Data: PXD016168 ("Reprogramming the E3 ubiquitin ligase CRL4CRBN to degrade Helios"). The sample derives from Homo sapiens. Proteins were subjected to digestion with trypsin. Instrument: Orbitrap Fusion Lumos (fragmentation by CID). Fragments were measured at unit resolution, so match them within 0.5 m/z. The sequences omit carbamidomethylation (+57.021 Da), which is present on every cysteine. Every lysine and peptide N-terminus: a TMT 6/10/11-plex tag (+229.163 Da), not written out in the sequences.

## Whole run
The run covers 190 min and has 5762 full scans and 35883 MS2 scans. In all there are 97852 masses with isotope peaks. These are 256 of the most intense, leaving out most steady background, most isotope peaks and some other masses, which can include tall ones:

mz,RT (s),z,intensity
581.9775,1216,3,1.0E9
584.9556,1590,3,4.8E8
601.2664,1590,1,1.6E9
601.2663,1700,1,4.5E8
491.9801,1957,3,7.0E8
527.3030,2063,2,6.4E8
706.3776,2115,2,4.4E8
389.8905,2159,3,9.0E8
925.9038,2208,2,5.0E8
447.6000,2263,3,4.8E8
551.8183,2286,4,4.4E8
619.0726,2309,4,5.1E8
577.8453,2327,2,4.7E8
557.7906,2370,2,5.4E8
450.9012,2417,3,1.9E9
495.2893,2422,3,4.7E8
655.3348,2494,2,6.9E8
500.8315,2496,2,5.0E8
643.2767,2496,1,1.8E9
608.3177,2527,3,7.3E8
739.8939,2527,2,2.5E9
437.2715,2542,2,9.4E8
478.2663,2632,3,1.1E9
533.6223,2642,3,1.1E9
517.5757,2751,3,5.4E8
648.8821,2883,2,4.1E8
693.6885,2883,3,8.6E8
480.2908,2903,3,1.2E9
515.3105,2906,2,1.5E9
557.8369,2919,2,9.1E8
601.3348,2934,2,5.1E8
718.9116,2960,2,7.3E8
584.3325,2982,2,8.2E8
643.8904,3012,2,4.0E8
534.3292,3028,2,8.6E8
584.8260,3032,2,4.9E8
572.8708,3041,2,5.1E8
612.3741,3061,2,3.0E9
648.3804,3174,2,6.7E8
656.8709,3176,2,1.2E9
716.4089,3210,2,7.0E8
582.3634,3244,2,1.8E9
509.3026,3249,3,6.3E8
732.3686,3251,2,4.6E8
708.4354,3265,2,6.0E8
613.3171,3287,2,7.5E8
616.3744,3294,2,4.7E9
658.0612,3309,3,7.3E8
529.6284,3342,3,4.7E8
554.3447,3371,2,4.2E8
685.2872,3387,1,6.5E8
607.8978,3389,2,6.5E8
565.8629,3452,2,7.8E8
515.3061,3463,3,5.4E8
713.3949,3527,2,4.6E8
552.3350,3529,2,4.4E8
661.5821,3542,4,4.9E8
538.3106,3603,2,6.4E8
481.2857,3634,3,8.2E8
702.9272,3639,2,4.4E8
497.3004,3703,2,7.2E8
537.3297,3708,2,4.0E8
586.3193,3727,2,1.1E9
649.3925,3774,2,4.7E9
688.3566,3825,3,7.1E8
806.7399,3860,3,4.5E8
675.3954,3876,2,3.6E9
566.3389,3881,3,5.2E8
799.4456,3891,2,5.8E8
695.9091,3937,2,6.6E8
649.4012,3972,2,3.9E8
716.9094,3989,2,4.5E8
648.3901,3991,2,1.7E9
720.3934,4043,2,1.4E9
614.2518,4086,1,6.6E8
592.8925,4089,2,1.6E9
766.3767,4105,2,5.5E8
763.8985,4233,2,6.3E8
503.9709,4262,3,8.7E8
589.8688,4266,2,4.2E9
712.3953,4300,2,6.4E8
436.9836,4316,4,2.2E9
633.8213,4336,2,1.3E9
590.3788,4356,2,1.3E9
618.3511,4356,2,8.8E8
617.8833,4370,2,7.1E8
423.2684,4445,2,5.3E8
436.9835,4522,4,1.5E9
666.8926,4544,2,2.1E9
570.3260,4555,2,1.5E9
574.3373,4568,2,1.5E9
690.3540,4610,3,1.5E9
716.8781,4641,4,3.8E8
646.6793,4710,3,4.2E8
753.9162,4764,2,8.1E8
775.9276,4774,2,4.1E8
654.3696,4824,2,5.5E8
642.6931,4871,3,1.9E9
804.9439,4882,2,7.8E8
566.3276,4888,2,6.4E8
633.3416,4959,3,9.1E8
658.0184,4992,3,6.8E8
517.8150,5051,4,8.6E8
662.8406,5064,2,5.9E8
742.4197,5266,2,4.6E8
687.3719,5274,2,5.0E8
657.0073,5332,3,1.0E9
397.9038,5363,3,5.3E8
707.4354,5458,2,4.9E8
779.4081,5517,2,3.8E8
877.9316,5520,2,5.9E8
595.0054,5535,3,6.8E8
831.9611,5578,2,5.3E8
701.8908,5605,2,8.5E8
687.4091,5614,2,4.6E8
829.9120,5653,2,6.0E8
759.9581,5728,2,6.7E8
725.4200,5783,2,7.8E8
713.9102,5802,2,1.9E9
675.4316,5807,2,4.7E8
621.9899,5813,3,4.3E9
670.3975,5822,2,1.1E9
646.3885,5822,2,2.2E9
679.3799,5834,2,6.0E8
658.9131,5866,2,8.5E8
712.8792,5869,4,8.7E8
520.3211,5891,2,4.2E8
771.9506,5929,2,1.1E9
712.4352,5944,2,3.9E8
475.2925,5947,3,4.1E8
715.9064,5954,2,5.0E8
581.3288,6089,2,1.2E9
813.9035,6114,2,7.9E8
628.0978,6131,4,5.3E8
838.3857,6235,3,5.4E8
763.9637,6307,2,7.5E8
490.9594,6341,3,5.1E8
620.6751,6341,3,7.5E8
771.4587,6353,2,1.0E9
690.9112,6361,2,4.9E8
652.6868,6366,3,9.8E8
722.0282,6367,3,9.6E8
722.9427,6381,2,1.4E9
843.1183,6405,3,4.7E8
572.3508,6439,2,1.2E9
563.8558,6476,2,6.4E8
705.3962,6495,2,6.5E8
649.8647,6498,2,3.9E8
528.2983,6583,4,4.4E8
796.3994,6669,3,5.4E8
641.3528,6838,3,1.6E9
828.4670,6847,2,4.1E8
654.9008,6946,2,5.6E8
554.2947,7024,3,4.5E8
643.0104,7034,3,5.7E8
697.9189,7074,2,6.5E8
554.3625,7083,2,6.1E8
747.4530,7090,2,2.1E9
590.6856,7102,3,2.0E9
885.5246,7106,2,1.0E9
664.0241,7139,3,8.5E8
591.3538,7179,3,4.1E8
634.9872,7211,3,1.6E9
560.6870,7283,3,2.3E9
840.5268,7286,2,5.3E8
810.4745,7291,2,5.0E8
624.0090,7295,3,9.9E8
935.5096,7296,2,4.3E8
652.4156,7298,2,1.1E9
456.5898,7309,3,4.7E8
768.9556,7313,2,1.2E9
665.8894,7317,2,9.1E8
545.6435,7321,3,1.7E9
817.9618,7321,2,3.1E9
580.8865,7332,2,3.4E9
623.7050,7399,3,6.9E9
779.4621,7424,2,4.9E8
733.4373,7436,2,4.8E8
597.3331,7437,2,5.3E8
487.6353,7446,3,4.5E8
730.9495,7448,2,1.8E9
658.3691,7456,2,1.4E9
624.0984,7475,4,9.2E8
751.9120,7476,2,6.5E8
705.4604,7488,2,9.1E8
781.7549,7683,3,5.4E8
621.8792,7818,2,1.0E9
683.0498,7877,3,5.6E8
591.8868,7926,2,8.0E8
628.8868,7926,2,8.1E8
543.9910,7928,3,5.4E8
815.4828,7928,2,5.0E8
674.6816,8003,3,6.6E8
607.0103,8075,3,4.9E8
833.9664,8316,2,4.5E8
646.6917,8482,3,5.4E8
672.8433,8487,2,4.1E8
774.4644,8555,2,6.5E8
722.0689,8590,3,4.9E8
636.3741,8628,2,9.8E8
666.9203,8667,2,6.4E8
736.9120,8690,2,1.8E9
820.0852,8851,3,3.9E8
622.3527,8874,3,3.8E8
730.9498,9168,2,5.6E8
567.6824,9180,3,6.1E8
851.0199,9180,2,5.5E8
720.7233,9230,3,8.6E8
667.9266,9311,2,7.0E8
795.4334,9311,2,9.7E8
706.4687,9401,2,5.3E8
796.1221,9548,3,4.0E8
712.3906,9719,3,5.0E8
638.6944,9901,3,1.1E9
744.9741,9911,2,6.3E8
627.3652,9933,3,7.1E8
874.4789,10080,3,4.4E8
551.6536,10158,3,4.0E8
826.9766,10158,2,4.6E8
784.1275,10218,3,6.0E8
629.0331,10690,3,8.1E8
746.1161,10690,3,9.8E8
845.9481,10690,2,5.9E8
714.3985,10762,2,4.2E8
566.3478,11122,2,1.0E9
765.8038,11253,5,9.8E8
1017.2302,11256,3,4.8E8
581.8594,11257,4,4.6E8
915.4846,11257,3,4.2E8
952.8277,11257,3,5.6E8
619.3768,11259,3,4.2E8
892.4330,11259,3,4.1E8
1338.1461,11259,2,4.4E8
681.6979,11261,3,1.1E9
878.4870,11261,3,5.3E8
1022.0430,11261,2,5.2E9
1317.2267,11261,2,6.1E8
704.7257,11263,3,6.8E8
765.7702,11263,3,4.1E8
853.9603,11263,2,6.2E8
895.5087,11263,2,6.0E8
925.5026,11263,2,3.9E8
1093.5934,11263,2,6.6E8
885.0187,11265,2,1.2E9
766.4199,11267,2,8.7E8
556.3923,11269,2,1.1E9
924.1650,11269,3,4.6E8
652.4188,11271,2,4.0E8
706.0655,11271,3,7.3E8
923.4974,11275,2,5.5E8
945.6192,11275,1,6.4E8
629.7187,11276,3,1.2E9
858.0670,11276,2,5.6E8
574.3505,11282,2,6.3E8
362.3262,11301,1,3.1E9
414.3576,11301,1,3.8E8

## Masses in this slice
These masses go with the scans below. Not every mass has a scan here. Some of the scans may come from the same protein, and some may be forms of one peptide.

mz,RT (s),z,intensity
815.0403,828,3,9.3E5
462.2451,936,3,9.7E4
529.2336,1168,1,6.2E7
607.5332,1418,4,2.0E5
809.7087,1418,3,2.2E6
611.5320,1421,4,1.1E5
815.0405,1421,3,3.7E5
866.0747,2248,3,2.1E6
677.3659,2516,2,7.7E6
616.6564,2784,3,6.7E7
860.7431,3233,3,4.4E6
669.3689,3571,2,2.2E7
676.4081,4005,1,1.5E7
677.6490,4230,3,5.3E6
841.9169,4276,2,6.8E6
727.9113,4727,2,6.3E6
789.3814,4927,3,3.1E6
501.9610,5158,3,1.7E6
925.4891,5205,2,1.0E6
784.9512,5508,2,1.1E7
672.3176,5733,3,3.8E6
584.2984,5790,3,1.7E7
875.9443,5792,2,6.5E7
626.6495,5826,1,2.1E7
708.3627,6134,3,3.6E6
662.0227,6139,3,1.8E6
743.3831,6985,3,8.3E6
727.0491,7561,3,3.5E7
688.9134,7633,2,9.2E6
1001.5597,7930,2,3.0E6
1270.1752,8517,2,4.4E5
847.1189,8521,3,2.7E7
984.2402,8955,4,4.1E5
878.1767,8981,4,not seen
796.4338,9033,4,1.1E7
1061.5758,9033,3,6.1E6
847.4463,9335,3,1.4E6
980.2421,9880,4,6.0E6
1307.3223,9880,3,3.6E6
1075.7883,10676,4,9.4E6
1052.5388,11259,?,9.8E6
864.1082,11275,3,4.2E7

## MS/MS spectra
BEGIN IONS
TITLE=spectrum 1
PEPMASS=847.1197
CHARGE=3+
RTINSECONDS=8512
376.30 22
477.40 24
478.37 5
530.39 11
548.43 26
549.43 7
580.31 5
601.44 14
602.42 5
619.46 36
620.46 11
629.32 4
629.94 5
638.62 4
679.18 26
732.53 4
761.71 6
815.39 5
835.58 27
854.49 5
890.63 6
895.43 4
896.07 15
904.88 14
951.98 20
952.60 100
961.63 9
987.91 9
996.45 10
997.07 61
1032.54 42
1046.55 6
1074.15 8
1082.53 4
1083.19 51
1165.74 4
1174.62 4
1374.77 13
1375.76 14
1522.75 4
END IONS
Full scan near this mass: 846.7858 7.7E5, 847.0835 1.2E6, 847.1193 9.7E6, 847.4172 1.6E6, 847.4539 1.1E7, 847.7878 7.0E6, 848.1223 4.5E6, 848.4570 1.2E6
Match: DETGNNSVQTVFQGTLAATK (confidence 90%)
What each peak is: [(376.30, "y(1)"), (477.40, "y(2)"), (478.37, "y(2) 13C"), (530.39, "y(3)-H2O"), (548.43, "y(3)"), (549.43, "y(3) 13C"), (601.44, "y(4)-H2O"), (619.46, "y(4)"), (620.46, "y(4) 13C"), (629.32, "b(10)-H2O++"), (638.62, "b(10)++"), (679.18, "b(11)-H2O++"), (732.53, "y(5)"), (761.71, "b(12)++"), (890.63, "y(7)"), (895.43, "b(15)-H2O++"), (904.88, "b(15)++"), (951.98, "b(16)-H2O++"), (996.45, "b(17)++"), (1046.55, "b(8)"), (1082.53, "b(19)++"), (1165.74, "y(9)"), (1174.62, "b(9)"), (1374.77, "b(11)"), (1375.76, "b(11) 13C")]

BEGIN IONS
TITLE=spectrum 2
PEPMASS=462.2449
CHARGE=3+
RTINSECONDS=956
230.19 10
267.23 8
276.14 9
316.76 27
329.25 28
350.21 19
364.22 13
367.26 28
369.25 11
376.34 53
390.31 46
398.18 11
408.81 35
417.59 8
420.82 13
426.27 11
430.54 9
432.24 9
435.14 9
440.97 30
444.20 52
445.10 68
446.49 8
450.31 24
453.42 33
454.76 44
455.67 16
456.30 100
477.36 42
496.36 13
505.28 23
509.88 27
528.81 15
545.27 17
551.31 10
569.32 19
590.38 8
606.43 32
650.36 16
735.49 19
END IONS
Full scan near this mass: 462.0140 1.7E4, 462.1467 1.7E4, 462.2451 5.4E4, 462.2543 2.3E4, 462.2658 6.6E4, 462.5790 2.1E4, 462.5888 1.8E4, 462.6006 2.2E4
Match: VM(ox)NHITDGPR (confidence 99%)
What each peak is: [(329.25, "y(3) or b(1)"), (364.22, "b(4)++"), (398.18, "y(7)++"), (420.82, "b(5)++"), (426.27, "y(4)-H2O"), (444.20, "y(4)"), (456.30, "precursor-H2O+++"), (528.81, "y(9)++ or b(7)++"), (545.27, "y(5)"), (590.38, "b(3)")]

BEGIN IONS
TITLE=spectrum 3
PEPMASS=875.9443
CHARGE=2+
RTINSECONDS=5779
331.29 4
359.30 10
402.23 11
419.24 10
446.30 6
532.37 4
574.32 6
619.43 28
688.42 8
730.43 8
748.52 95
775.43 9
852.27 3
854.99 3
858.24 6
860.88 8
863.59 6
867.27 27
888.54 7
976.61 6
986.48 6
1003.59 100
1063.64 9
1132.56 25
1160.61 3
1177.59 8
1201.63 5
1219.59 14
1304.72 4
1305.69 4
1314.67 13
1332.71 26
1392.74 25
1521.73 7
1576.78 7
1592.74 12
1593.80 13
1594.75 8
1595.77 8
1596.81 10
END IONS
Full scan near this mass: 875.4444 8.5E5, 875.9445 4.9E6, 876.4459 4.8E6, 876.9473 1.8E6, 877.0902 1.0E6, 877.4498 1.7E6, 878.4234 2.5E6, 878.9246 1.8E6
Match: ESQNSLDESLPFR (confidence 99%)
What each peak is: [(331.29, "a(1)"), (359.30, "b(1)"), (402.23, "y(3)-NH3"), (419.24, "y(3)"), (446.30, "b(2)"), (532.37, "y(4)"), (574.32, "b(3)"), (619.43, "y(5)"), (688.42, "b(4)"), (730.43, "y(6)-H2O"), (748.52, "y(6)"), (775.43, "b(5)"), (863.59, "y(7)"), (867.27, "precursor-H2O++"), (888.54, "b(6)"), (976.61, "y(8)"), (986.48, "b(7)-NH3"), (1003.59, "b(7)"), (1063.64, "y(9)"), (1132.56, "b(8)"), (1160.61, "y(10)-NH3"), (1177.59, "y(10)"), (1201.63, "b(9)-H2O"), (1219.59, "b(9)"), (1304.72, "a(10)"), (1314.67, "b(10)-H2O"), (1332.71, "b(10)"), (1392.74, "y(12)"), (1576.78, "b(12)")]

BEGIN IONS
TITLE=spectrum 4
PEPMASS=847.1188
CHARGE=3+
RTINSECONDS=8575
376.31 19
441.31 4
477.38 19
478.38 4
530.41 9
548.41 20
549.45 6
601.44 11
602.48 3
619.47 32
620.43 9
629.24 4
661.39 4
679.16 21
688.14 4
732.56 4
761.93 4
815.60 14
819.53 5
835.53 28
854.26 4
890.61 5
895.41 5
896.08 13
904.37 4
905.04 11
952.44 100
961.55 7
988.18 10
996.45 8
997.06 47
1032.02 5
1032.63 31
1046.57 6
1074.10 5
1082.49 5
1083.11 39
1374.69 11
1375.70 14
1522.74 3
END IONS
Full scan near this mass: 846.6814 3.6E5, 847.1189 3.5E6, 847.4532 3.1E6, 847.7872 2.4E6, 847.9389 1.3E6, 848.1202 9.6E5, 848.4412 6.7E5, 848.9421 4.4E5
Same precursor as scan 1. Shared peaks include that scan's b(17)++, b(19)++, y(1), y(2), y(3), y(4), y(5) and y(7).
Match: DETGNNSVQTVFQGTLAATK (confidence 90%)
What each peak is: [(376.31, "y(1)"), (477.38, "y(2)"), (478.38, "y(2) 13C"), (530.41, "y(3)-H2O"), (548.41, "y(3)"), (549.45, "y(3) 13C"), (601.44, "y(4)-H2O"), (619.47, "y(4)"), (620.43, "y(4) 13C"), (679.16, "b(11)-H2O++"), (688.14, "b(11)++"), (732.56, "y(5)"), (815.60, "y(6)-H2O"), (890.61, "y(7)"), (895.41, "b(15)-H2O++"), (904.37, "b(15)++"), (952.44, "b(16)-H2O++"), (996.45, "b(17)++"), (1032.02, "b(18)++"), (1046.57, "b(8)"), (1082.49, "b(19)++"), (1374.69, "b(11)")]

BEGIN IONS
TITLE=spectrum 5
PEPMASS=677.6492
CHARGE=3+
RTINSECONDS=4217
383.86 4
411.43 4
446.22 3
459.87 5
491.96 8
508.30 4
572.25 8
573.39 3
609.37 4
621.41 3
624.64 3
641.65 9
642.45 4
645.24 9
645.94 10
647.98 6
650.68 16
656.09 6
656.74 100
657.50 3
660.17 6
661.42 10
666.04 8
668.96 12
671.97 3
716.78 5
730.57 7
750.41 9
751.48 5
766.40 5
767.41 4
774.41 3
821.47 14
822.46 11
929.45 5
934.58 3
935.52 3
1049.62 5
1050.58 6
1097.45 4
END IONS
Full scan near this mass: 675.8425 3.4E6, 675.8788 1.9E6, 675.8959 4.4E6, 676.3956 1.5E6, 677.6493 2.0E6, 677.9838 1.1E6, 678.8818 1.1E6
Match: DLYEAIDSEGHSYM(ox)R (confidence 99%)
What each peak is: [(383.86, "y(6)++"), (491.96, "y(8)++"), (572.25, "y(4)"), (573.39, "y(4) 13C"), (621.41, "b(3)"), (641.65, "y(11)++"), (730.57, "b(11)++"), (750.41, "b(4)"), (751.48, "b(4) 13C"), (766.40, "y(6)"), (821.47, "b(5)"), (934.58, "b(6)"), (1049.62, "b(7)"), (1097.45, "y(9)")]

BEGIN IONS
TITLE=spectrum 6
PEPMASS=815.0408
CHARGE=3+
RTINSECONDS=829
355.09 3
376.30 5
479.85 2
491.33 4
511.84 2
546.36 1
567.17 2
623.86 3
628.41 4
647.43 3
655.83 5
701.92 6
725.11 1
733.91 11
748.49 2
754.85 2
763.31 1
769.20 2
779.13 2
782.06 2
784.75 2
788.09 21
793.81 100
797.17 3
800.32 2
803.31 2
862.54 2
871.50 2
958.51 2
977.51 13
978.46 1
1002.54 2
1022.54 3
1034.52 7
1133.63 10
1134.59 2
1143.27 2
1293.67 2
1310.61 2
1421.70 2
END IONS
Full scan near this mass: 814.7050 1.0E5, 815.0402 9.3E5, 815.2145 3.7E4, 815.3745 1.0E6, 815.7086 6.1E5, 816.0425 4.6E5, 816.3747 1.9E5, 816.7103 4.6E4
Match: STQTTNDGVCQSM(ox)CHDK (confidence 99%)
What each peak is: [(376.30, "y(1)"), (491.33, "y(2)"), (546.36, "b(3)"), (628.41, "y(3)"), (655.83, "y(8)++"), (733.91, "y(10)++"), (748.49, "b(5)"), (754.85, "b(12)++"), (862.54, "b(6)"), (977.51, "b(7)"), (978.46, "b(7) 13C"), (1022.54, "y(6)"), (1133.63, "b(9)"), (1134.59, "b(9) 13C"), (1293.67, "b(10)"), (1310.61, "y(8)"), (1421.70, "b(11)")]

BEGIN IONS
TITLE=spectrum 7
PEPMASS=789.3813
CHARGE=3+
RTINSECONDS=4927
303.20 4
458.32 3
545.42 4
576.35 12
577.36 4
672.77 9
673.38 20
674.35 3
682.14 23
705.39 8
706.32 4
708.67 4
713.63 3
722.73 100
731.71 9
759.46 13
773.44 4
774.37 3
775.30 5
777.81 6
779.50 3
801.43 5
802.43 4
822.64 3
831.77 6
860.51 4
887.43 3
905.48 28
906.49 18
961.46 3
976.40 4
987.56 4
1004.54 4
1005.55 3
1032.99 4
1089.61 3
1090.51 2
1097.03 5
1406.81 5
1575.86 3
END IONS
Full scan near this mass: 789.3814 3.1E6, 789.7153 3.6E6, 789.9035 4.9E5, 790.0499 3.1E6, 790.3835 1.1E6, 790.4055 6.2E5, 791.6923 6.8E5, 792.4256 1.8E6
Match: DLSQQCQGDTVISECLQR (confidence 99%)
What each peak is: [(303.20, "y(2)"), (458.32, "b(2)"), (545.42, "b(3)"), (576.35, "y(4)"), (577.36, "y(4) 13C"), (672.77, "b(10)-H2O++"), (673.38, "b(4)"), (674.35, "b(4) 13C"), (682.14, "b(10)++"), (705.39, "y(5)"), (706.32, "y(5) 13C"), (722.73, "b(11)-H2O++"), (731.71, "b(11)++"), (773.44, "a(5)"), (801.43, "b(5)"), (822.64, "b(13)-H2O++"), (905.48, "y(7)"), (906.49, "y(7) 13C"), (961.46, "b(6)"), (987.56, "y(8)-NH3"), (1004.54, "y(8)"), (1005.55, "y(8) 13C"), (1089.61, "b(7)"), (1090.51, "b(7) 13C")]

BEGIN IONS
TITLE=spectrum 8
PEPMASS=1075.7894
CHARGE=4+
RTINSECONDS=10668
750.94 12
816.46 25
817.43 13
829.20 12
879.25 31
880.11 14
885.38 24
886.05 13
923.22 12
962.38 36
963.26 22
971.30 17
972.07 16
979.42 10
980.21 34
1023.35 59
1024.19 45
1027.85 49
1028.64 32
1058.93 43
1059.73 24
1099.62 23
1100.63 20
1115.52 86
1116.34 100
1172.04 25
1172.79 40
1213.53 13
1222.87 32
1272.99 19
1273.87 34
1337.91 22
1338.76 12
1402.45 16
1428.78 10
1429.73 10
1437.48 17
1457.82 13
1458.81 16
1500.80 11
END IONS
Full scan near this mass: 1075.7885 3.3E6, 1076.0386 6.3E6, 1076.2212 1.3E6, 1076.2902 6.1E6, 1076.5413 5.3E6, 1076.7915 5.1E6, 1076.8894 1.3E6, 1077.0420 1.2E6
Match: DLENDPSVNSQAQETTIIASNAEEAEILHSACGLSK (confidence 90%)
What each peak is: [(816.46, "b(5)"), (817.43, "b(5) 13C"), (1023.35, "y(17)++"), (1058.93, "y(18)++"), (1099.62, "b(8)"), (1115.52, "y(19)++"), (1172.04, "b(20)++ or y(20)++"), (1213.53, "b(9)"), (1272.99, "y(22)++"), (1428.78, "b(11)"), (1500.80, "y(26)++")]

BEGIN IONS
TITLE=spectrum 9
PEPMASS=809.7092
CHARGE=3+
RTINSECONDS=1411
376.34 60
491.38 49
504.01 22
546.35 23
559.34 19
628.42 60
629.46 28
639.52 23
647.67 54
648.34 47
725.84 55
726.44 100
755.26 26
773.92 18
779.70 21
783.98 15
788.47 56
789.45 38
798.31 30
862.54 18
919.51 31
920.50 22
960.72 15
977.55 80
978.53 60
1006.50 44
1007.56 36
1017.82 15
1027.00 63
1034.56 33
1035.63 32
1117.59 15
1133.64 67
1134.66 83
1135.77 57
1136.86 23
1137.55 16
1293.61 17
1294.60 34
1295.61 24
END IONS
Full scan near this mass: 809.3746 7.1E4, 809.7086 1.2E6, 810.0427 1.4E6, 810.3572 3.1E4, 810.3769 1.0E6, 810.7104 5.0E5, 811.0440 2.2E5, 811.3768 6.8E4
Relative to scan 6, the neutral mass is about 15.99 Da lighter. The peaks in common include that scan's b(6), b(7), b(9), b(10), b(12)++, y(1), y(2) and y(3). Moved by the same mass, divided by the ion's charge: that scan's y(6) to 1006.50, y(8) to 1294.60, y(10)++ to 725.84.
Match: STQTTNDGVCQSMCHDK (confidence 99%)
What each peak is: [(376.34, "y(1)"), (491.38, "y(2)"), (504.01, "y(6)++"), (546.35, "b(3)"), (628.42, "y(3)"), (647.67, "b(10)++ or y(8)++"), (725.84, "y(10)++"), (755.26, "b(12)++"), (788.47, "y(4)"), (862.54, "b(6)"), (919.51, "y(5)"), (920.50, "y(5) 13C"), (977.55, "b(7)"), (978.53, "b(7) 13C"), (1006.50, "y(6)"), (1007.56, "y(6) 13C"), (1017.82, "b(16)-H2O++ or b(16)-NH3++"), (1034.56, "b(8)"), (1117.59, "y(7)-NH3"), (1133.64, "b(9)"), (1134.66, "y(7)"), (1135.77, "y(7) 13C"), (1293.61, "b(10)"), (1294.60, "y(8)"), (1295.61, "y(8) 13C")]

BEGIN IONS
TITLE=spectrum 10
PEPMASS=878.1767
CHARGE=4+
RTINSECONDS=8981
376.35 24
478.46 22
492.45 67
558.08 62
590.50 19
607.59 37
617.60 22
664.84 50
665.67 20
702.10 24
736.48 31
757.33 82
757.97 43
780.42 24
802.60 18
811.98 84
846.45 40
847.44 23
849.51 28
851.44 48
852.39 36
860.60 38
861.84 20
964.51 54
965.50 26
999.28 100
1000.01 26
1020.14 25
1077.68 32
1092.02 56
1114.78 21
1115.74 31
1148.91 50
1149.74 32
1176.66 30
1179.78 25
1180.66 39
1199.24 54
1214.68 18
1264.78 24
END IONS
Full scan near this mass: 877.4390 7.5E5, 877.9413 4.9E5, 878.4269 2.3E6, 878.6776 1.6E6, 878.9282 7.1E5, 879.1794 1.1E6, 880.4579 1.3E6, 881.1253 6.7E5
Match: EVLCDHMVDGQPLAEDSGLHIIAACNPYR (confidence 90%)
What each peak is: [(492.45, "b(6)++"), (558.08, "b(7)++"), (607.59, "b(8)++"), (664.84, "b(9)++ or y(11)++"), (736.48, "y(13)++"), (757.33, "b(11)++"), (780.42, "y(6)"), (811.98, "b(20)+++"), (846.45, "b(5)"), (847.44, "b(5) 13C"), (849.51, "y(15)-H2O++ or b(21)+++"), (851.44, "y(7)"), (964.51, "y(8)"), (999.28, "y(18)++"), (1020.14, "b(16)++"), (1077.68, "y(9)"), (1092.02, "b(18)++ or y(20)++"), (1114.78, "b(7)"), (1148.91, "b(19)++ or y(21)++"), (1214.68, "y(10)")]

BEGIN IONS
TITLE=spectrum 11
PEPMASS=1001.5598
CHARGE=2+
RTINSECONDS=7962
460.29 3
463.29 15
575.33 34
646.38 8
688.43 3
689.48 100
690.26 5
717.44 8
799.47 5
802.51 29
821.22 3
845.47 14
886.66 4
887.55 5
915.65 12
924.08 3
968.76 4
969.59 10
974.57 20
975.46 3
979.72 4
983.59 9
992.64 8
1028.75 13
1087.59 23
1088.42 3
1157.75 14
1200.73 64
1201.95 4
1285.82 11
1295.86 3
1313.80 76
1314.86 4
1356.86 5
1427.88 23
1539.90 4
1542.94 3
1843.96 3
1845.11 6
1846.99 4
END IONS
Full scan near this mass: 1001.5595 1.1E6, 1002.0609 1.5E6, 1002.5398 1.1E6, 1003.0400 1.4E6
Match: TEDAAQELLLPESK (confidence 99%)
What each peak is: [(460.29, "b(2)"), (463.29, "y(2)"), (575.33, "b(3)"), (646.38, "b(4)"), (689.48, "y(4)"), (717.44, "b(5)"), (802.51, "y(5)"), (845.47, "b(6)"), (915.65, "y(6)"), (974.57, "b(7)"), (975.46, "b(7) 13C"), (992.64, "precursor-H2O++"), (1028.75, "y(7)"), (1087.59, "b(8)"), (1088.42, "b(8) 13C"), (1157.75, "y(8)"), (1200.73, "b(9)"), (1285.82, "y(9)"), (1295.86, "b(10)-H2O"), (1313.80, "b(10)"), (1314.86, "b(10) 13C"), (1356.86, "y(10)"), (1427.88, "y(11)"), (1539.90, "b(12)"), (1542.94, "y(12)")]

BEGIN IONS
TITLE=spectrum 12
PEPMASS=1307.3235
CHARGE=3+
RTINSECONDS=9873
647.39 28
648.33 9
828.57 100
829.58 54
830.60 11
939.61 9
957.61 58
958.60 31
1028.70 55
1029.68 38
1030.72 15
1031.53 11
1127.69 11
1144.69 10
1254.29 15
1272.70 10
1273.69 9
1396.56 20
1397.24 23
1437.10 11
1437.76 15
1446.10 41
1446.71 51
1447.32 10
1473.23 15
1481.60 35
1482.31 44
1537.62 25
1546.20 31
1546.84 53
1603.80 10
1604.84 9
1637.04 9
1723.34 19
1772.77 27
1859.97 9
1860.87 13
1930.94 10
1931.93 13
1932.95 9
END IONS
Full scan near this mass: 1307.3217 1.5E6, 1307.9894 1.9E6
Match: GGSSEPGTELQTTEQQ(deam)AGASASMAVDAVAEPANAVK isolated at M+1 (confidence 40%) or GGSSEPGTELQTTEQ(deam)QAGASASMAVDAVAEPANAVK isolated at M+1 (confidence 30%) or GGSSEPGTELQ(deam)TTEQQAGASASMAVDAVAEPANAVK isolated at M+1 (confidence 15%) or GGSSEPGTELQTTEQQAGASASMAVDAVAEPANAVK isolated at M+2 (confidence 5%)
What each peak is for the first candidate: [(647.39, "b(5)"), (648.33, "b(5) 13C"), (828.57, "y(6)"), (829.58, "y(6) 13C"), (939.61, "y(7)-H2O"), (957.61, "y(7)"), (958.60, "y(7) 13C"), (1028.70, "y(8)"), (1029.68, "y(8) 13C"), (1127.69, "y(9)"), (1144.69, "b(10)"), (1254.29, "b(24)++"), (1272.70, "b(11)"), (1396.56, "b(27)++"), (1446.10, "b(28)++"), (1481.60, "b(29)++"), (1546.20, "b(30)++"), (1603.80, "b(14)"), (1604.84, "b(14) 13C"), (1637.04, "y(31)++"), (1772.77, "b(35)++"), (1859.97, "y(17)"), (1860.87, "b(16)"), (1930.94, "y(18)"), (1931.93, "b(17)"), (1932.95, "b(17) 13C")]

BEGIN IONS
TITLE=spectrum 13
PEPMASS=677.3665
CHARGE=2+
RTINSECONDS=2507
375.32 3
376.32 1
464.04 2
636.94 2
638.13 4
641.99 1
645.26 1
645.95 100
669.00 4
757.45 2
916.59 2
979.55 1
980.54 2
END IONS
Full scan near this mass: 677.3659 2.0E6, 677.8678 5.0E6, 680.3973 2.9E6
Match: STLM(ox)VSDVTR (confidence 60%) or other (confidence 40%)
What each peak is: [(375.32, "y(3)"), (979.55, "b(7)")]

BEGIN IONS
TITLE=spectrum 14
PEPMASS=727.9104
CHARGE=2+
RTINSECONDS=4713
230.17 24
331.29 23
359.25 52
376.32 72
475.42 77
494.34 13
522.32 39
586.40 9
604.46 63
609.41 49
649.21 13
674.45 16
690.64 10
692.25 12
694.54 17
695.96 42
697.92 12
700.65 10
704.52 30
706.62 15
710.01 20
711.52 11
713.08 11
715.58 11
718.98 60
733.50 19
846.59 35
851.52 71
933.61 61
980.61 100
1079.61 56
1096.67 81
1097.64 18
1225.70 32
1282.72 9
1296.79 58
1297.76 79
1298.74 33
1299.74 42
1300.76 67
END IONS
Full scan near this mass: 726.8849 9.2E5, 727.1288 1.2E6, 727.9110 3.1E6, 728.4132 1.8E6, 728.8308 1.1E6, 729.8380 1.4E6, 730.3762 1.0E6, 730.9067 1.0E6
Match: EYSLEEVK (confidence 99%)
What each peak is: [(331.29, "a(1)"), (359.25, "b(1)"), (376.32, "y(1)"), (475.42, "y(2)"), (494.34, "a(2)"), (522.32, "b(2)"), (586.40, "y(3)-H2O"), (604.46, "y(3)"), (609.41, "b(3)"), (704.52, "b(4)-H2O"), (715.58, "y(4)-H2O"), (718.98, "precursor-H2O++"), (733.50, "y(4)"), (846.59, "y(5)"), (851.52, "b(5)"), (933.61, "y(6)"), (980.61, "b(6)"), (1079.61, "b(7)"), (1096.67, "y(7)"), (1097.64, "y(7) 13C")]

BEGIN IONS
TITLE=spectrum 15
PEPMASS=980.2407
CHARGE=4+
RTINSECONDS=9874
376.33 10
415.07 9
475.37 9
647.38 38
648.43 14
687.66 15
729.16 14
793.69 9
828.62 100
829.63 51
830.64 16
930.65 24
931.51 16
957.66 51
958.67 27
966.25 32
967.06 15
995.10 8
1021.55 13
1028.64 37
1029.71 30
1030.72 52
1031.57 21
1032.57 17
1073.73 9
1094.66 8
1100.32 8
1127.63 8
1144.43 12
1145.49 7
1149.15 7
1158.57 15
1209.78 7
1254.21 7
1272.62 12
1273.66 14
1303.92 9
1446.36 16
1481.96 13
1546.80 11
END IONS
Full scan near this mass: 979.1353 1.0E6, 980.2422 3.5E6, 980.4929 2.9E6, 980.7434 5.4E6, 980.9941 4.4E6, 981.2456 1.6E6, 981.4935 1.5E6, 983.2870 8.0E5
Match: GGSSEPGTELQTTEQQAGASASMAVDAVAEPANAVK (confidence 90%)
What each peak is: [(376.33, "y(1)"), (415.07, "y(6)++"), (475.37, "y(2)"), (647.38, "b(5)"), (648.43, "b(5) 13C"), (828.62, "y(6)"), (829.63, "y(6) 13C"), (930.65, "y(17)++ or b(16)++"), (957.66, "y(7)"), (958.67, "y(7) 13C"), (966.25, "y(18)++"), (1028.64, "y(8)"), (1029.71, "y(8) 13C"), (1073.73, "b(20)++"), (1100.32, "b(21)-H2O++"), (1127.63, "y(9)"), (1149.15, "y(22)-H2O++"), (1158.57, "y(22)++"), (1272.62, "b(11)")]

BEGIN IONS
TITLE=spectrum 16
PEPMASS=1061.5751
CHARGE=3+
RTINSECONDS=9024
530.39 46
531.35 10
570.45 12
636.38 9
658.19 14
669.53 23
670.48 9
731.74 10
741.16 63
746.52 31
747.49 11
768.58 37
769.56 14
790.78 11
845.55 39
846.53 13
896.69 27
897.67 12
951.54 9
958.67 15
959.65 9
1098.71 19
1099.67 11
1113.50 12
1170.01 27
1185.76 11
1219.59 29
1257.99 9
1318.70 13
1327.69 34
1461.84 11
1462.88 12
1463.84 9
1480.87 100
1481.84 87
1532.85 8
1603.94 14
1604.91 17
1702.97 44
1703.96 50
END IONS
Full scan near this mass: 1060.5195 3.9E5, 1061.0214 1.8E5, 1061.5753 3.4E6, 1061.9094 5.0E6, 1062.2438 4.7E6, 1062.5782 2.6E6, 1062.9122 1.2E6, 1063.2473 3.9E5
Match: VIQVVQSDSFEAAVPSNSHIVSEPGK (confidence 99%)
What each peak is: [(530.39, "y(3)"), (531.35, "y(3) 13C"), (570.45, "b(3)"), (669.53, "b(4)"), (670.48, "b(4) 13C"), (741.16, "y(12)++"), (746.52, "y(5)"), (747.49, "y(5) 13C"), (768.58, "b(5)"), (769.56, "b(5) 13C"), (790.78, "y(13)++"), (845.55, "y(6)"), (846.53, "y(6) 13C"), (896.69, "b(6)"), (897.67, "b(6) 13C"), (958.67, "y(7)"), (959.65, "y(7) 13C"), (1098.71, "b(8)"), (1099.67, "b(8) 13C"), (1113.50, "b(19)++"), (1170.01, "b(20)++"), (1185.76, "b(9)"), (1219.59, "b(21)++"), (1257.99, "y(22)++"), (1461.84, "b(11)"), (1462.88, "y(12)-H2O"), (1480.87, "y(12)"), (1481.84, "y(12) 13C"), (1532.85, "b(12)"), (1603.94, "b(13)"), (1604.91, "b(13) 13C"), (1702.97, "b(14)"), (1703.96, "b(14) 13C")]

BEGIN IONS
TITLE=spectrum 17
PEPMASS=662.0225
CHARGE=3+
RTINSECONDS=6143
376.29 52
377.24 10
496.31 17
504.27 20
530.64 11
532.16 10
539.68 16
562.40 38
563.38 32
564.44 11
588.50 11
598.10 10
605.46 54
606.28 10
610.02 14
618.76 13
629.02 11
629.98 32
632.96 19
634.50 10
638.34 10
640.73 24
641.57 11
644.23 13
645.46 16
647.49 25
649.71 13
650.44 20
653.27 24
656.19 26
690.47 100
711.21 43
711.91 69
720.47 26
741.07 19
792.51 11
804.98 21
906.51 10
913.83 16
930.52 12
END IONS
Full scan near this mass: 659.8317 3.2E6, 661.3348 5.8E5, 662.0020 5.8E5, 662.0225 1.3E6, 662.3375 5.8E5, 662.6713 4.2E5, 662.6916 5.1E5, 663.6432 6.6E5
Match: RDLFTESWDTQK (confidence 99%)
What each peak is: [(376.29, "y(1)"), (377.24, "y(1) 13C"), (496.31, "b(6)++"), (504.27, "y(2)"), (539.68, "b(7)++"), (605.46, "y(3)"), (606.28, "y(3) 13C"), (632.96, "b(8)++"), (656.19, "precursor-H2O+++"), (690.47, "b(9)++"), (720.47, "y(4)"), (741.07, "b(10)++"), (804.98, "b(11)++"), (906.51, "y(5)")]

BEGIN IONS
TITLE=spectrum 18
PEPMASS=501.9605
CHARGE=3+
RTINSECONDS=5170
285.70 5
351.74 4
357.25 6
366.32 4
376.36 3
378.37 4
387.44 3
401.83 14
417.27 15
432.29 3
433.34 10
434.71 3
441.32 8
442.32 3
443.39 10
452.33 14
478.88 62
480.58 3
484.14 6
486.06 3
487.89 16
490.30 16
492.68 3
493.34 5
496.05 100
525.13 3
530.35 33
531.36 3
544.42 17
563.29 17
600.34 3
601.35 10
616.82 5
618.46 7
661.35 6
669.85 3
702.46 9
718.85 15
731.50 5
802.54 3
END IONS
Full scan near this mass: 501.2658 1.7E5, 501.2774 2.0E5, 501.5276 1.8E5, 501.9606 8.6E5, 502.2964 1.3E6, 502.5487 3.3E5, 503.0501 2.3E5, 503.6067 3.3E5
Match: SSLTLATAINQR (confidence 99%)
What each peak is: [(351.74, "y(6)++"), (376.36, "a(2)"), (387.44, "y(7)++"), (401.83, "b(6)++"), (417.27, "y(3)"), (443.39, "b(7)-H2O++"), (452.33, "b(7)++"), (478.88, "b(8)-H2O++"), (487.89, "b(8)++"), (496.05, "precursor-H2O+++"), (530.35, "y(4)"), (531.36, "y(4) 13C"), (544.42, "b(9)++"), (601.35, "y(5)"), (618.46, "b(4)"), (702.46, "y(6)"), (731.50, "b(5)"), (802.54, "b(6)")]

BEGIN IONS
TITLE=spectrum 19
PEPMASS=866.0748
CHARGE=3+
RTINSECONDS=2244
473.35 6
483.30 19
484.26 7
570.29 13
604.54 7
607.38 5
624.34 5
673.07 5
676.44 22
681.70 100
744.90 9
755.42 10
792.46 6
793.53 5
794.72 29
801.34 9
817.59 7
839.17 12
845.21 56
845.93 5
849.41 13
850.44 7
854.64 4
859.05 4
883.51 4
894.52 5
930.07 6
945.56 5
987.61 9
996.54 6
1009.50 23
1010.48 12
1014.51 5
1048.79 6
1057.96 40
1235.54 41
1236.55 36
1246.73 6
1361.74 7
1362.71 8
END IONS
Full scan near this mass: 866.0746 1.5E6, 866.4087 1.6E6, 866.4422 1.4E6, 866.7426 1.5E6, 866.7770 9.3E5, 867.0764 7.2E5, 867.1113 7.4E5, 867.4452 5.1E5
Match: AGGM(ox)SAECPEPGPGGLQGQSPGPGR (confidence 90%)
What each peak is: [(483.30, "y(5)"), (484.26, "y(5) 13C"), (570.29, "y(6)"), (604.54, "y(13)++"), (681.70, "y(15)++"), (755.42, "y(8)"), (794.72, "y(17)++"), (801.34, "b(15)++"), (849.41, "b(7)"), (850.44, "b(7) 13C"), (883.51, "y(9)"), (930.07, "y(19)-H2O++"), (996.54, "y(10)"), (1009.50, "b(8)"), (1010.48, "b(8) 13C"), (1057.96, "b(20)++"), (1235.54, "b(10)"), (1236.55, "b(10) 13C"), (1246.73, "y(14)-H2O"), (1361.74, "y(15)")]

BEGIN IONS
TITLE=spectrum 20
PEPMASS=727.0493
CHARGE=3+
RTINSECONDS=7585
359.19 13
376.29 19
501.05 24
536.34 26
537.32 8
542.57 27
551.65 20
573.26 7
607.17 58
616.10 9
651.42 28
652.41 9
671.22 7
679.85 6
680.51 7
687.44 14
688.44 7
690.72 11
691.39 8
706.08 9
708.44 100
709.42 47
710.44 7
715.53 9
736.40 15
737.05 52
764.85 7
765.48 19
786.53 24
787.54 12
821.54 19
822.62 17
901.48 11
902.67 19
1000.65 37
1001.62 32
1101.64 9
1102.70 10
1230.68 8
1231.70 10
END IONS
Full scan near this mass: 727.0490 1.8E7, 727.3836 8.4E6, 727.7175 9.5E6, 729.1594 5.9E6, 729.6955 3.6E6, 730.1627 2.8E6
Match: EQTVVDVTEQLGDCK (confidence 99%)
What each peak is: [(359.19, "b(1)"), (376.29, "y(1)"), (501.05, "b(7)++"), (536.34, "y(2)"), (537.32, "y(2) 13C"), (542.57, "b(8)-H2O++"), (551.65, "b(8)++"), (607.17, "b(9)-H2O++"), (616.10, "b(9)++"), (651.42, "y(3)"), (652.41, "y(3) 13C"), (679.85, "b(10)++"), (687.44, "b(4)"), (691.39, "y(4)-NH3"), (708.44, "y(4)"), (709.42, "y(4) 13C"), (736.40, "b(11)++"), (764.85, "b(12)++"), (786.53, "b(5)"), (787.54, "b(5) 13C"), (821.54, "y(5)"), (901.48, "b(6)"), (902.67, "b(14)++"), (1000.65, "b(7)"), (1101.64, "b(8)"), (1230.68, "b(9)")]

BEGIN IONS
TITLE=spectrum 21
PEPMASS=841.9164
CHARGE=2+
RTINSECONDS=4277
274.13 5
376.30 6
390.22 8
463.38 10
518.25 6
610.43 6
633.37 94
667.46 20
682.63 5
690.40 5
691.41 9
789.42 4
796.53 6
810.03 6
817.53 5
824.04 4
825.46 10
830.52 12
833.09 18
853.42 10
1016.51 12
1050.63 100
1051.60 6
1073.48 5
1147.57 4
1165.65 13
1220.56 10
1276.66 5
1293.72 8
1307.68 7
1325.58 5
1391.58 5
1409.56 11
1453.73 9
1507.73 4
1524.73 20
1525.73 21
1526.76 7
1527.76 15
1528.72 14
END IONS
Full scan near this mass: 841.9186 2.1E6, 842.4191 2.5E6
Match: CQDGYYGFSK (confidence 99%)
What each peak is: [(376.30, "y(1)"), (390.22, "b(1)"), (463.38, "y(2)"), (518.25, "b(2)"), (610.43, "y(3)"), (633.37, "b(3)"), (667.46, "y(4)"), (690.40, "b(4)"), (825.46, "a(5)"), (830.52, "y(5)"), (833.09, "precursor-H2O++"), (853.42, "b(5)"), (1016.51, "b(6)"), (1050.63, "y(7)"), (1051.60, "y(7) 13C"), (1073.48, "b(7)"), (1147.57, "y(8)-H2O"), (1165.65, "y(8)"), (1220.56, "b(8)"), (1276.66, "y(9)-NH3"), (1293.72, "y(9)"), (1307.68, "b(9)")]

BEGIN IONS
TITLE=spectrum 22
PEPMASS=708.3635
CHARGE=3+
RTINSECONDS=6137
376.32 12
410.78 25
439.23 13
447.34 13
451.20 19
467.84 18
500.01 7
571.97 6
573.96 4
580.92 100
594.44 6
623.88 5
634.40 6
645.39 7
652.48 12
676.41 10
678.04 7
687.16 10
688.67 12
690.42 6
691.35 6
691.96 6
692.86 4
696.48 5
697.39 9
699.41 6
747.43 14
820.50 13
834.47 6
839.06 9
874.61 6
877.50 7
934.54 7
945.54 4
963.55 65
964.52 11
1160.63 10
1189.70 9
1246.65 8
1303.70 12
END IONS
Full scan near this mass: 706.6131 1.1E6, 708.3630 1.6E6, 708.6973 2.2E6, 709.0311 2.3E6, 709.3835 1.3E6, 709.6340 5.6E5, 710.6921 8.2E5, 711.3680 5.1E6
Match: AADFLSEPEGGPEM(ox)AK (confidence 99%)
What each peak is: [(376.32, "y(1)"), (410.78, "y(5)++"), (439.23, "y(6)++"), (447.34, "y(2)"), (467.84, "y(7)++"), (571.97, "y(9)-H2O++"), (580.92, "y(9)++"), (594.44, "y(3)"), (623.88, "b(10)++"), (634.40, "b(4)"), (645.39, "y(10)++"), (652.48, "b(11)++"), (688.67, "y(11)++"), (691.96, "b(12)-H2O++"), (747.43, "b(5)"), (820.50, "y(5)"), (834.47, "b(6)"), (839.06, "b(14)++"), (874.61, "b(15)++"), (877.50, "y(6)"), (934.54, "y(7)"), (945.54, "b(7)-H2O"), (963.55, "b(7)"), (964.52, "b(7) 13C"), (1160.63, "y(9)"), (1189.70, "b(9)"), (1246.65, "b(10)"), (1303.70, "b(11)")]

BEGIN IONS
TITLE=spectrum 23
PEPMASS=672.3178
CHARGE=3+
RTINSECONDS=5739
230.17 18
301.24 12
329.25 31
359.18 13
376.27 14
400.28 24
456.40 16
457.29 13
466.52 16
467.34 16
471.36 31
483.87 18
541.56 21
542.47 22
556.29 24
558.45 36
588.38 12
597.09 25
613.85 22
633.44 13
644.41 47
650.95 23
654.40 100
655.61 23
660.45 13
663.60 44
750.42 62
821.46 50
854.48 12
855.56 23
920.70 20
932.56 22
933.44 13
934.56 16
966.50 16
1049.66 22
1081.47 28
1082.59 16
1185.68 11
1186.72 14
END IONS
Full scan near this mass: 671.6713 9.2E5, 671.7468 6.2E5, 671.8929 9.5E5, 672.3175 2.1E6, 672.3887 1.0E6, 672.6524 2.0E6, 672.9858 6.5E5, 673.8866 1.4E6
Compared with scan 5, the neutral mass is about 15.99 Da lighter. The peaks in common include scan 5's b(5), b(6) and b(7). Shifted by that mass, divided by the ion's charge: scan 5's y(4) to 556.29, y(8)++ to 483.87, y(9) to 1081.47.
Match: DLYEAIDSEGHSYMR (confidence 99%)
What each peak is: [(483.87, "y(8)++"), (541.56, "y(9)++"), (556.29, "y(4)"), (633.44, "y(11)++ or b(9)++"), (750.42, "b(4) or y(6)"), (821.46, "b(5)"), (855.56, "b(13)++"), (934.56, "b(6)"), (966.50, "y(8)"), (1049.66, "b(7)"), (1081.47, "y(9)"), (1082.59, "y(9) 13C")]

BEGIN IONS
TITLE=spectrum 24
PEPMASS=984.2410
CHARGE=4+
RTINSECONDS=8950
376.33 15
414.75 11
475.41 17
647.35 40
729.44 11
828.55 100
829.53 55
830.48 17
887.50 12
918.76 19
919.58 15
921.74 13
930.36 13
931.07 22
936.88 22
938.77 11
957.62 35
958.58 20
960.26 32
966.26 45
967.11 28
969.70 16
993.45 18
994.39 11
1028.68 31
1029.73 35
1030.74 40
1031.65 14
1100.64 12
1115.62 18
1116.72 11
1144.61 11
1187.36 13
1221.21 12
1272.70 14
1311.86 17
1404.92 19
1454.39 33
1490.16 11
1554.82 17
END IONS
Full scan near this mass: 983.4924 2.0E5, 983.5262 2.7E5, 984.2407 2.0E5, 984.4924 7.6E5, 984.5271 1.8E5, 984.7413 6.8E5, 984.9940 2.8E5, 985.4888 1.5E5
Against scan 15, this peptide measures about 16.00 Da heavier. Recurring here: that scan's b(5), b(11), y(1), y(2), y(6), y(6)++, y(7) and y(8).
Match: GGSSEPGTELQTTEQQAGASASM(ox)AVDAVAEPANAVK (confidence 90%)
What each peak is: [(376.33, "y(1)"), (414.75, "y(6)++"), (475.41, "y(2)"), (647.35, "b(5)"), (828.55, "y(6)"), (829.53, "y(6) 13C"), (938.77, "y(17)++"), (957.62, "y(7)"), (958.58, "y(7) 13C"), (966.26, "b(17)++"), (1028.68, "y(8)"), (1144.61, "b(10)"), (1272.70, "b(11)")]

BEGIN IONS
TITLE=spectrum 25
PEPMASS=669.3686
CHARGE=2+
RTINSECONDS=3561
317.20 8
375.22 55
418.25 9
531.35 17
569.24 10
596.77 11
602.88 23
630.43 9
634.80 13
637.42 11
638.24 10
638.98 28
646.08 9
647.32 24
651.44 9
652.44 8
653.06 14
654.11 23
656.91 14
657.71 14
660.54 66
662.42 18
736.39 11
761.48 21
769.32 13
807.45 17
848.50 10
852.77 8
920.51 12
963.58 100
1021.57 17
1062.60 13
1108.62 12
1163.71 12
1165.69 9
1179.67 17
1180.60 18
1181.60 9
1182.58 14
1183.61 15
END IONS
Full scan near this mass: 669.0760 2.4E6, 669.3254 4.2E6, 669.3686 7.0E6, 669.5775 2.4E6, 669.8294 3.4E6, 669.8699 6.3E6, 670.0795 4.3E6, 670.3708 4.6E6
Match: STLMVSDVTR (confidence 99%)
What each peak is: [(317.20, "b(1)"), (375.22, "y(3)"), (418.25, "b(2)"), (531.35, "b(3)"), (660.54, "precursor-H2O++"), (662.42, "b(4)"), (761.48, "b(5)"), (807.45, "y(7)"), (848.50, "b(6)"), (920.51, "y(8)"), (963.58, "b(7)"), (1021.57, "y(9)"), (1062.60, "b(8)"), (1163.71, "b(9)")]

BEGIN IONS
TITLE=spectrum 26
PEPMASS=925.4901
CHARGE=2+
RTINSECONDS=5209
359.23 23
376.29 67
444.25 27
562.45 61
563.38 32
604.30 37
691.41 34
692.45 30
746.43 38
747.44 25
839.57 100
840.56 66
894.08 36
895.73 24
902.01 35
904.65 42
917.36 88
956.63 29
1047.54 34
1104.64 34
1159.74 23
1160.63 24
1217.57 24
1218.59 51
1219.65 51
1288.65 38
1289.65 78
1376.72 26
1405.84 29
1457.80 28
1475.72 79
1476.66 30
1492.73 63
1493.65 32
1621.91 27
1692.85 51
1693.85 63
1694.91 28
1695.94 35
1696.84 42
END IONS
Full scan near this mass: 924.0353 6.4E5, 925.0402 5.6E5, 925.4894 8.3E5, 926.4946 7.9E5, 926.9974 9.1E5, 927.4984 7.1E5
Match: ESWNGENIESVK (confidence 99%)
What each peak is: [(359.23, "b(1)"), (376.29, "y(1)"), (562.45, "y(3)"), (604.30, "a(3)"), (691.41, "y(4)"), (746.43, "b(4)"), (1047.54, "y(7)"), (1104.64, "y(8)"), (1159.74, "b(8)"), (1218.59, "y(9)"), (1288.65, "b(9)"), (1457.80, "b(11)-NH3")]

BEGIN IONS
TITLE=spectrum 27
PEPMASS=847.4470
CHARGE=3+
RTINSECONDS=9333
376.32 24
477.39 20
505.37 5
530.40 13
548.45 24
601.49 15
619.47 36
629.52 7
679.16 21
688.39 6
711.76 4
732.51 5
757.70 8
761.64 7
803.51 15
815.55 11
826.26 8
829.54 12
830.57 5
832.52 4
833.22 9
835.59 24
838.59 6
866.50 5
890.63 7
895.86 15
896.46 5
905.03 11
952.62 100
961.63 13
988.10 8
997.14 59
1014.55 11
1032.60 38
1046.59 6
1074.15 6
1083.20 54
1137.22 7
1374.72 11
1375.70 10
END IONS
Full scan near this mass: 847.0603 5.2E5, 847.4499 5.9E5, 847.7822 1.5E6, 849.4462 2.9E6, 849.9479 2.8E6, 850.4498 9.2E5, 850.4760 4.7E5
Match: DETGNNSVQ(deam)TVFQGTLAATK (confidence 40%) or DETGNN(deam)SVQTVFQGTLAATK (confidence 20%) or DETGN(deam)NSVQTVFQGTLAATK (confidence 15%) or DETGNNSVQTVFQ(deam)GTLAATK (confidence 10%) or other (confidence 15%)
What each peak is for the first candidate: [(376.32, "y(1)"), (477.39, "y(2)"), (530.40, "y(3)-H2O"), (548.45, "y(3)"), (601.49, "y(4)-H2O"), (619.47, "y(4)"), (688.39, "b(11)++"), (732.51, "y(5)"), (815.55, "y(6)-H2O"), (826.26, "b(13)++"), (890.63, "y(7)"), (905.03, "b(15)++"), (952.62, "b(16)-H2O++"), (961.63, "b(16)++"), (988.10, "b(17)-H2O++"), (997.14, "b(17)++"), (1032.60, "b(18)++"), (1046.59, "b(8)"), (1074.15, "b(19)-H2O++"), (1083.20, "b(19)++")]

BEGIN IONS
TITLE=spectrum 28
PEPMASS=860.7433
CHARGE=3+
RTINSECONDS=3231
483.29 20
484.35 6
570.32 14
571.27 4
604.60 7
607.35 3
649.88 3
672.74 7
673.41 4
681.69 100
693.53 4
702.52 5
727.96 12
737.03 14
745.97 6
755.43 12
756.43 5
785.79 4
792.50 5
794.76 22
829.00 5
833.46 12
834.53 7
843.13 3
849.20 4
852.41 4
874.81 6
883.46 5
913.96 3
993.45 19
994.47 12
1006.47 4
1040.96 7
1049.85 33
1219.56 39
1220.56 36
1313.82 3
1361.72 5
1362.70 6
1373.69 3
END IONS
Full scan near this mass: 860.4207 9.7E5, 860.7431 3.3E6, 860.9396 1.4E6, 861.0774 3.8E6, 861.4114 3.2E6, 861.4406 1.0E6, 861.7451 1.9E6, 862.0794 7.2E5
Against scan 19, this peptide measures about 15.99 Da lighter. Recurring here: scan 19's y(5), y(6), y(8), y(9), y(13)++, y(15), y(15)++ and y(17)++. Moved by the same mass, divided by the ion's charge: scan 19's b(7) to 833.46, b(8) to 993.45, b(10) to 1219.56, b(20)++ to 1049.85.
Match: AGGMSAECPEPGPGGLQGQSPGPGR (confidence 90%)
What each peak is: [(483.29, "y(5)"), (484.35, "y(5) 13C"), (570.32, "y(6)"), (571.27, "y(6) 13C"), (604.60, "y(13)++"), (681.69, "y(15)++"), (737.03, "y(16)-H2O++"), (745.97, "y(16)++"), (755.43, "y(8)"), (756.43, "y(8) 13C"), (794.76, "y(17)++"), (833.46, "b(7)"), (834.53, "b(7) 13C"), (883.46, "y(9)"), (993.45, "b(8)"), (994.47, "b(8) 13C"), (1049.85, "b(20)++"), (1219.56, "b(10)"), (1220.56, "b(10) 13C"), (1361.72, "y(15)"), (1373.69, "b(12)")]

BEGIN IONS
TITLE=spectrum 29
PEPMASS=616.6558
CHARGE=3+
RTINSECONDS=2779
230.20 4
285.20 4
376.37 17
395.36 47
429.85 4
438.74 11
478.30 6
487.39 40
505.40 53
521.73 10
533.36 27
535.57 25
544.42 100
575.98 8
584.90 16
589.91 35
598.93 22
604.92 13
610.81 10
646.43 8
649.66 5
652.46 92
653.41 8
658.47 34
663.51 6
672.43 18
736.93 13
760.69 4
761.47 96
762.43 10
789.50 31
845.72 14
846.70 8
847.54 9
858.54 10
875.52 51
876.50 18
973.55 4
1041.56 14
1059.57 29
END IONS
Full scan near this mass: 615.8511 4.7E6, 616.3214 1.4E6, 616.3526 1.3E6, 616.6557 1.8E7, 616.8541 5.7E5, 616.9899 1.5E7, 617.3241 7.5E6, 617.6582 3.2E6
Match: TSDIDNPSHFEK (confidence 99%)
What each peak is: [(376.37, "y(1)"), (395.36, "y(4)++"), (505.40, "y(2)"), (533.36, "b(3)"), (535.57, "y(7)-H2O++"), (544.42, "y(7)++"), (589.91, "b(9)-H2O++"), (598.93, "b(9)++"), (610.81, "precursor-H2O+++"), (646.43, "b(4)"), (649.66, "y(9)-H2O++"), (652.46, "y(3)"), (653.41, "y(3) 13C"), (658.47, "y(9)++"), (663.51, "b(10)-H2O++"), (672.43, "b(10)++"), (736.93, "b(11)++"), (761.47, "b(5)"), (762.43, "b(5) 13C"), (789.50, "y(4)"), (858.54, "y(5)-H2O"), (875.52, "b(6)"), (973.55, "y(6)"), (1041.56, "b(8)-H2O"), (1059.57, "b(8)")]

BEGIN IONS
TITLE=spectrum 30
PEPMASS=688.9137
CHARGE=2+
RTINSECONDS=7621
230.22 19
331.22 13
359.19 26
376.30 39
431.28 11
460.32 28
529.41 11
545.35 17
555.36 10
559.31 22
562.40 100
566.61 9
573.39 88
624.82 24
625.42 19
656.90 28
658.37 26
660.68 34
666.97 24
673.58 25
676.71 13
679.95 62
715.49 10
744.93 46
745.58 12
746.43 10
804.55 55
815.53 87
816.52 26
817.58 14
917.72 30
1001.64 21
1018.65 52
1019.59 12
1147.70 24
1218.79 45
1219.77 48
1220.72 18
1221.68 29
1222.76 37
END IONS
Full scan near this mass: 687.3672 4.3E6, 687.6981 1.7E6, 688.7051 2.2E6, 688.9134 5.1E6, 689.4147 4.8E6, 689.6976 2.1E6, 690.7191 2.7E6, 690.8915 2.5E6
Match: ETLIEWK (confidence 95%)
What each peak is: [(331.22, "a(1)"), (359.19, "b(1)"), (376.30, "y(1)"), (460.32, "b(2)"), (545.35, "a(3) or y(2)-NH3"), (555.36, "b(3)-H2O"), (562.40, "y(2)"), (573.39, "b(3)"), (679.95, "precursor-H2O++"), (804.55, "y(4)"), (815.53, "b(5)"), (816.52, "b(5) 13C"), (917.72, "y(5)"), (1001.64, "b(6)"), (1018.65, "y(6)"), (1019.59, "y(6) 13C")]

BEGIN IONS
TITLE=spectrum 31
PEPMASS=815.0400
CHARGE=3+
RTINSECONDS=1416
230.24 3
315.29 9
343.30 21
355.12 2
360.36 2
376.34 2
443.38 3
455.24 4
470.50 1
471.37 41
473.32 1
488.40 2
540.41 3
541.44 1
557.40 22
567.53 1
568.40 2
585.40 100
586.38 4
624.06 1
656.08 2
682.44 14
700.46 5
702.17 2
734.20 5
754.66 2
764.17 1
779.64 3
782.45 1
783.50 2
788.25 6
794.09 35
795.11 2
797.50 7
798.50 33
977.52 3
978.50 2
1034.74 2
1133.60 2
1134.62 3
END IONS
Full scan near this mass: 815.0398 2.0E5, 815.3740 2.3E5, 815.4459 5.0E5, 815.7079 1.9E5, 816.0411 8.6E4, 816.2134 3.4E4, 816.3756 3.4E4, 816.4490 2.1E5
The same precursor as scan 6, but 10 min later. Recurring here: scan 6's b(7), b(9) and y(10)++.
Match: STQTTNDGVCQSM(ox)CHDK (confidence 90%)
What each peak is: [(734.20, "y(10)++"), (788.25, "y(4)"), (977.52, "b(7)"), (978.50, "b(7) 13C"), (1133.60, "b(9)")]

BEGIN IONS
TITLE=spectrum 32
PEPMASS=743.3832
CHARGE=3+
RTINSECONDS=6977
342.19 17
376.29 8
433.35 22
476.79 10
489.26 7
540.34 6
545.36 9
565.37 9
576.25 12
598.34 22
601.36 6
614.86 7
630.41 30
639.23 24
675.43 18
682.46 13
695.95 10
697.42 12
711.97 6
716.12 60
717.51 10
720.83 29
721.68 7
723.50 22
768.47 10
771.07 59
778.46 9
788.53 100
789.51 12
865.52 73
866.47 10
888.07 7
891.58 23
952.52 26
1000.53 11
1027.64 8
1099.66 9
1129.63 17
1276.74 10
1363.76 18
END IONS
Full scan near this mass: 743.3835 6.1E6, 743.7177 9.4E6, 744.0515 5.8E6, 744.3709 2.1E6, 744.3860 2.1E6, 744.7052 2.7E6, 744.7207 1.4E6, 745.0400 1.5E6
Match: CLTALPDEFSPAVSQAHR (confidence 99%)
What each peak is: [(433.35, "y(8)++"), (476.79, "y(9)++"), (565.37, "b(8)++"), (576.25, "y(16)+++ or a(3)"), (598.34, "y(5)"), (614.86, "y(11)++"), (639.23, "b(9)++"), (675.43, "b(4)"), (682.46, "b(10)++"), (697.42, "y(6)"), (711.97, "y(13)-H2O++"), (720.83, "y(13)++"), (768.47, "y(7)"), (788.53, "b(5)"), (789.51, "b(5) 13C"), (865.52, "y(8)"), (866.47, "y(8) 13C"), (952.52, "y(9)"), (1000.53, "b(7)"), (1027.64, "b(17)++"), (1099.66, "y(10)"), (1129.63, "b(8)"), (1276.74, "b(9)"), (1363.76, "b(10)")]

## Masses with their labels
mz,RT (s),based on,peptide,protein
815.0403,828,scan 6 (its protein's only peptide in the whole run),STQTTNDGVCQSM(ox)CHDK,ZMYND11 (rests on one peptide)
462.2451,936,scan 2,VM(ox)NHITDGPR,RNF213
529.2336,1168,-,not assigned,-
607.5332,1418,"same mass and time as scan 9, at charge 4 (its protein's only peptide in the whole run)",STQTTNDGVCQSMCHDK,ZMYND11 (rests on one peptide)
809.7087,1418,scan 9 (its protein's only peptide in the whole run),STQTTNDGVCQSMCHDK,ZMYND11 (rests on one peptide)
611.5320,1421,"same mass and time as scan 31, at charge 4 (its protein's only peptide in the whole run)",STQTTNDGVCQSM(ox)CHDK,ZMYND11 (rests on one peptide)
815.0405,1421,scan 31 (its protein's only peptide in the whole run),STQTTNDGVCQSM(ox)CHDK,ZMYND11 (rests on one peptide)
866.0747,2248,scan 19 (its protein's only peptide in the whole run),AGGM(ox)SAECPEPGPGGLQGQSPGPGR,SPNS3 (rests on one peptide)
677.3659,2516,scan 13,STLM(ox)VSDVTR (uncertain),"RNF213, if the peptide is right"
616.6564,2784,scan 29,TSDIDNPSHFEK,RPAP2
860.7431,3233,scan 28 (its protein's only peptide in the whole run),AGGMSAECPEPGPGGLQGQSPGPGR,SPNS3 (rests on one peptide)
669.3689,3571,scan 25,STLMVSDVTR,RNF213
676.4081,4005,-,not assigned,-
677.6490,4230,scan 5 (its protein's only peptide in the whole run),DLYEAIDSEGHSYM(ox)R,SMIM8 (rests on one peptide)
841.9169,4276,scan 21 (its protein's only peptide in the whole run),CQDGYYGFSK,MEGF9 (rests on one peptide)
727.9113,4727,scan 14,EYSLEEVK,RNF213
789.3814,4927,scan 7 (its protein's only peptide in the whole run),DLSQQCQGDTVISECLQR,ACAP3 (rests on one peptide)
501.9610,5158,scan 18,SSLTLATAINQR,RNF213
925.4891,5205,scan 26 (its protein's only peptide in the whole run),ESWNGENIESVK,AUNIP (rests on one peptide)
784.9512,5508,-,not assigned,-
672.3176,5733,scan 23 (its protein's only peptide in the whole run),DLYEAIDSEGHSYMR,SMIM8 (rests on one peptide)
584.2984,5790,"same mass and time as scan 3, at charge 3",ESQNSLDESLPFR,RPAP2
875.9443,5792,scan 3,ESQNSLDESLPFR,RPAP2
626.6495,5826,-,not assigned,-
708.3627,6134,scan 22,AADFLSEPEGGPEM(ox)AK,RNF213
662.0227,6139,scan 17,RDLFTESWDTQK,CD226
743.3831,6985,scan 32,CLTALPDEFSPAVSQAHR,RNF213
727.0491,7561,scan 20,EQTVVDVTEQLGDCK,RPAP2
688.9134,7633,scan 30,ETLIEWK,RPAP2
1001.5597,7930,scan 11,TEDAAQELLLPESK,RNF213
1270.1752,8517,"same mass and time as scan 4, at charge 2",DETGNNSVQTVFQGTLAATK,RNF213
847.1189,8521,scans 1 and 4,DETGNNSVQTVFQGTLAATK,RNF213
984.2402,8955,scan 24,GGSSEPGTELQTTEQQAGASASM(ox)AVDAVAEPANAVK,RNF213
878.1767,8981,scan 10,EVLCDHMVDGQPLAEDSGLHIIAACNPYR,RNF213
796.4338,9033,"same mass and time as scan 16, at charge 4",VIQVVQSDSFEAAVPSNSHIVSEPGK,CD226
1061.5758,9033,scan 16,VIQVVQSDSFEAAVPSNSHIVSEPGK,CD226
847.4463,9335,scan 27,DETGNNSVQ(deam)TVFQGTLAATK (site uncertain),RNF213
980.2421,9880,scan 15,GGSSEPGTELQTTEQQAGASASMAVDAVAEPANAVK,RNF213
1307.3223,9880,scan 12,GGSSEPGTELQTTEQQ(deam)AGASASMAVDAVAEPANAVK isolated at M+1 (uncertain),RNF213
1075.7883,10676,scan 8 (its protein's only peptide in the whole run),DLENDPSVNSQAQETTIIASNAEEAEILHSACGLSK,TOR1AIP2 (rests on one peptide)
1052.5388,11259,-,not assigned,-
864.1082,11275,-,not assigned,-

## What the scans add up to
- Scans 1, 2, 4, 10, 11, 12, 14, 15, 18, 22, 24, 25, 27 and 32: 10 peptides of E3 ubiquitin-protein ligase RNF213 (RNF213, Q63HN8). These scans cover residues 234-283, 510-519, 892-911, 1532-1543, 1579-1586, 2500-2528, 3448-3457, 4035-4052 and 4239-4254 of its 5207 residues. Scan 13 may belong here too.
- Scans 3, 20, 29 and 30: 4 peptides of Putative RNA polymerase II subunit B1 CTD phosphatase RPAP2 (RPAP2, Q8IXW5). These scans cover residues 191-202, 264-278, 372-378 and 425-437 of its 612 residues.
- Scans 16 and 17: 2 peptides of CD226 antigen (CD226, Q15762). These scans cover residues 121-146 and 284-295 of its 336 residues.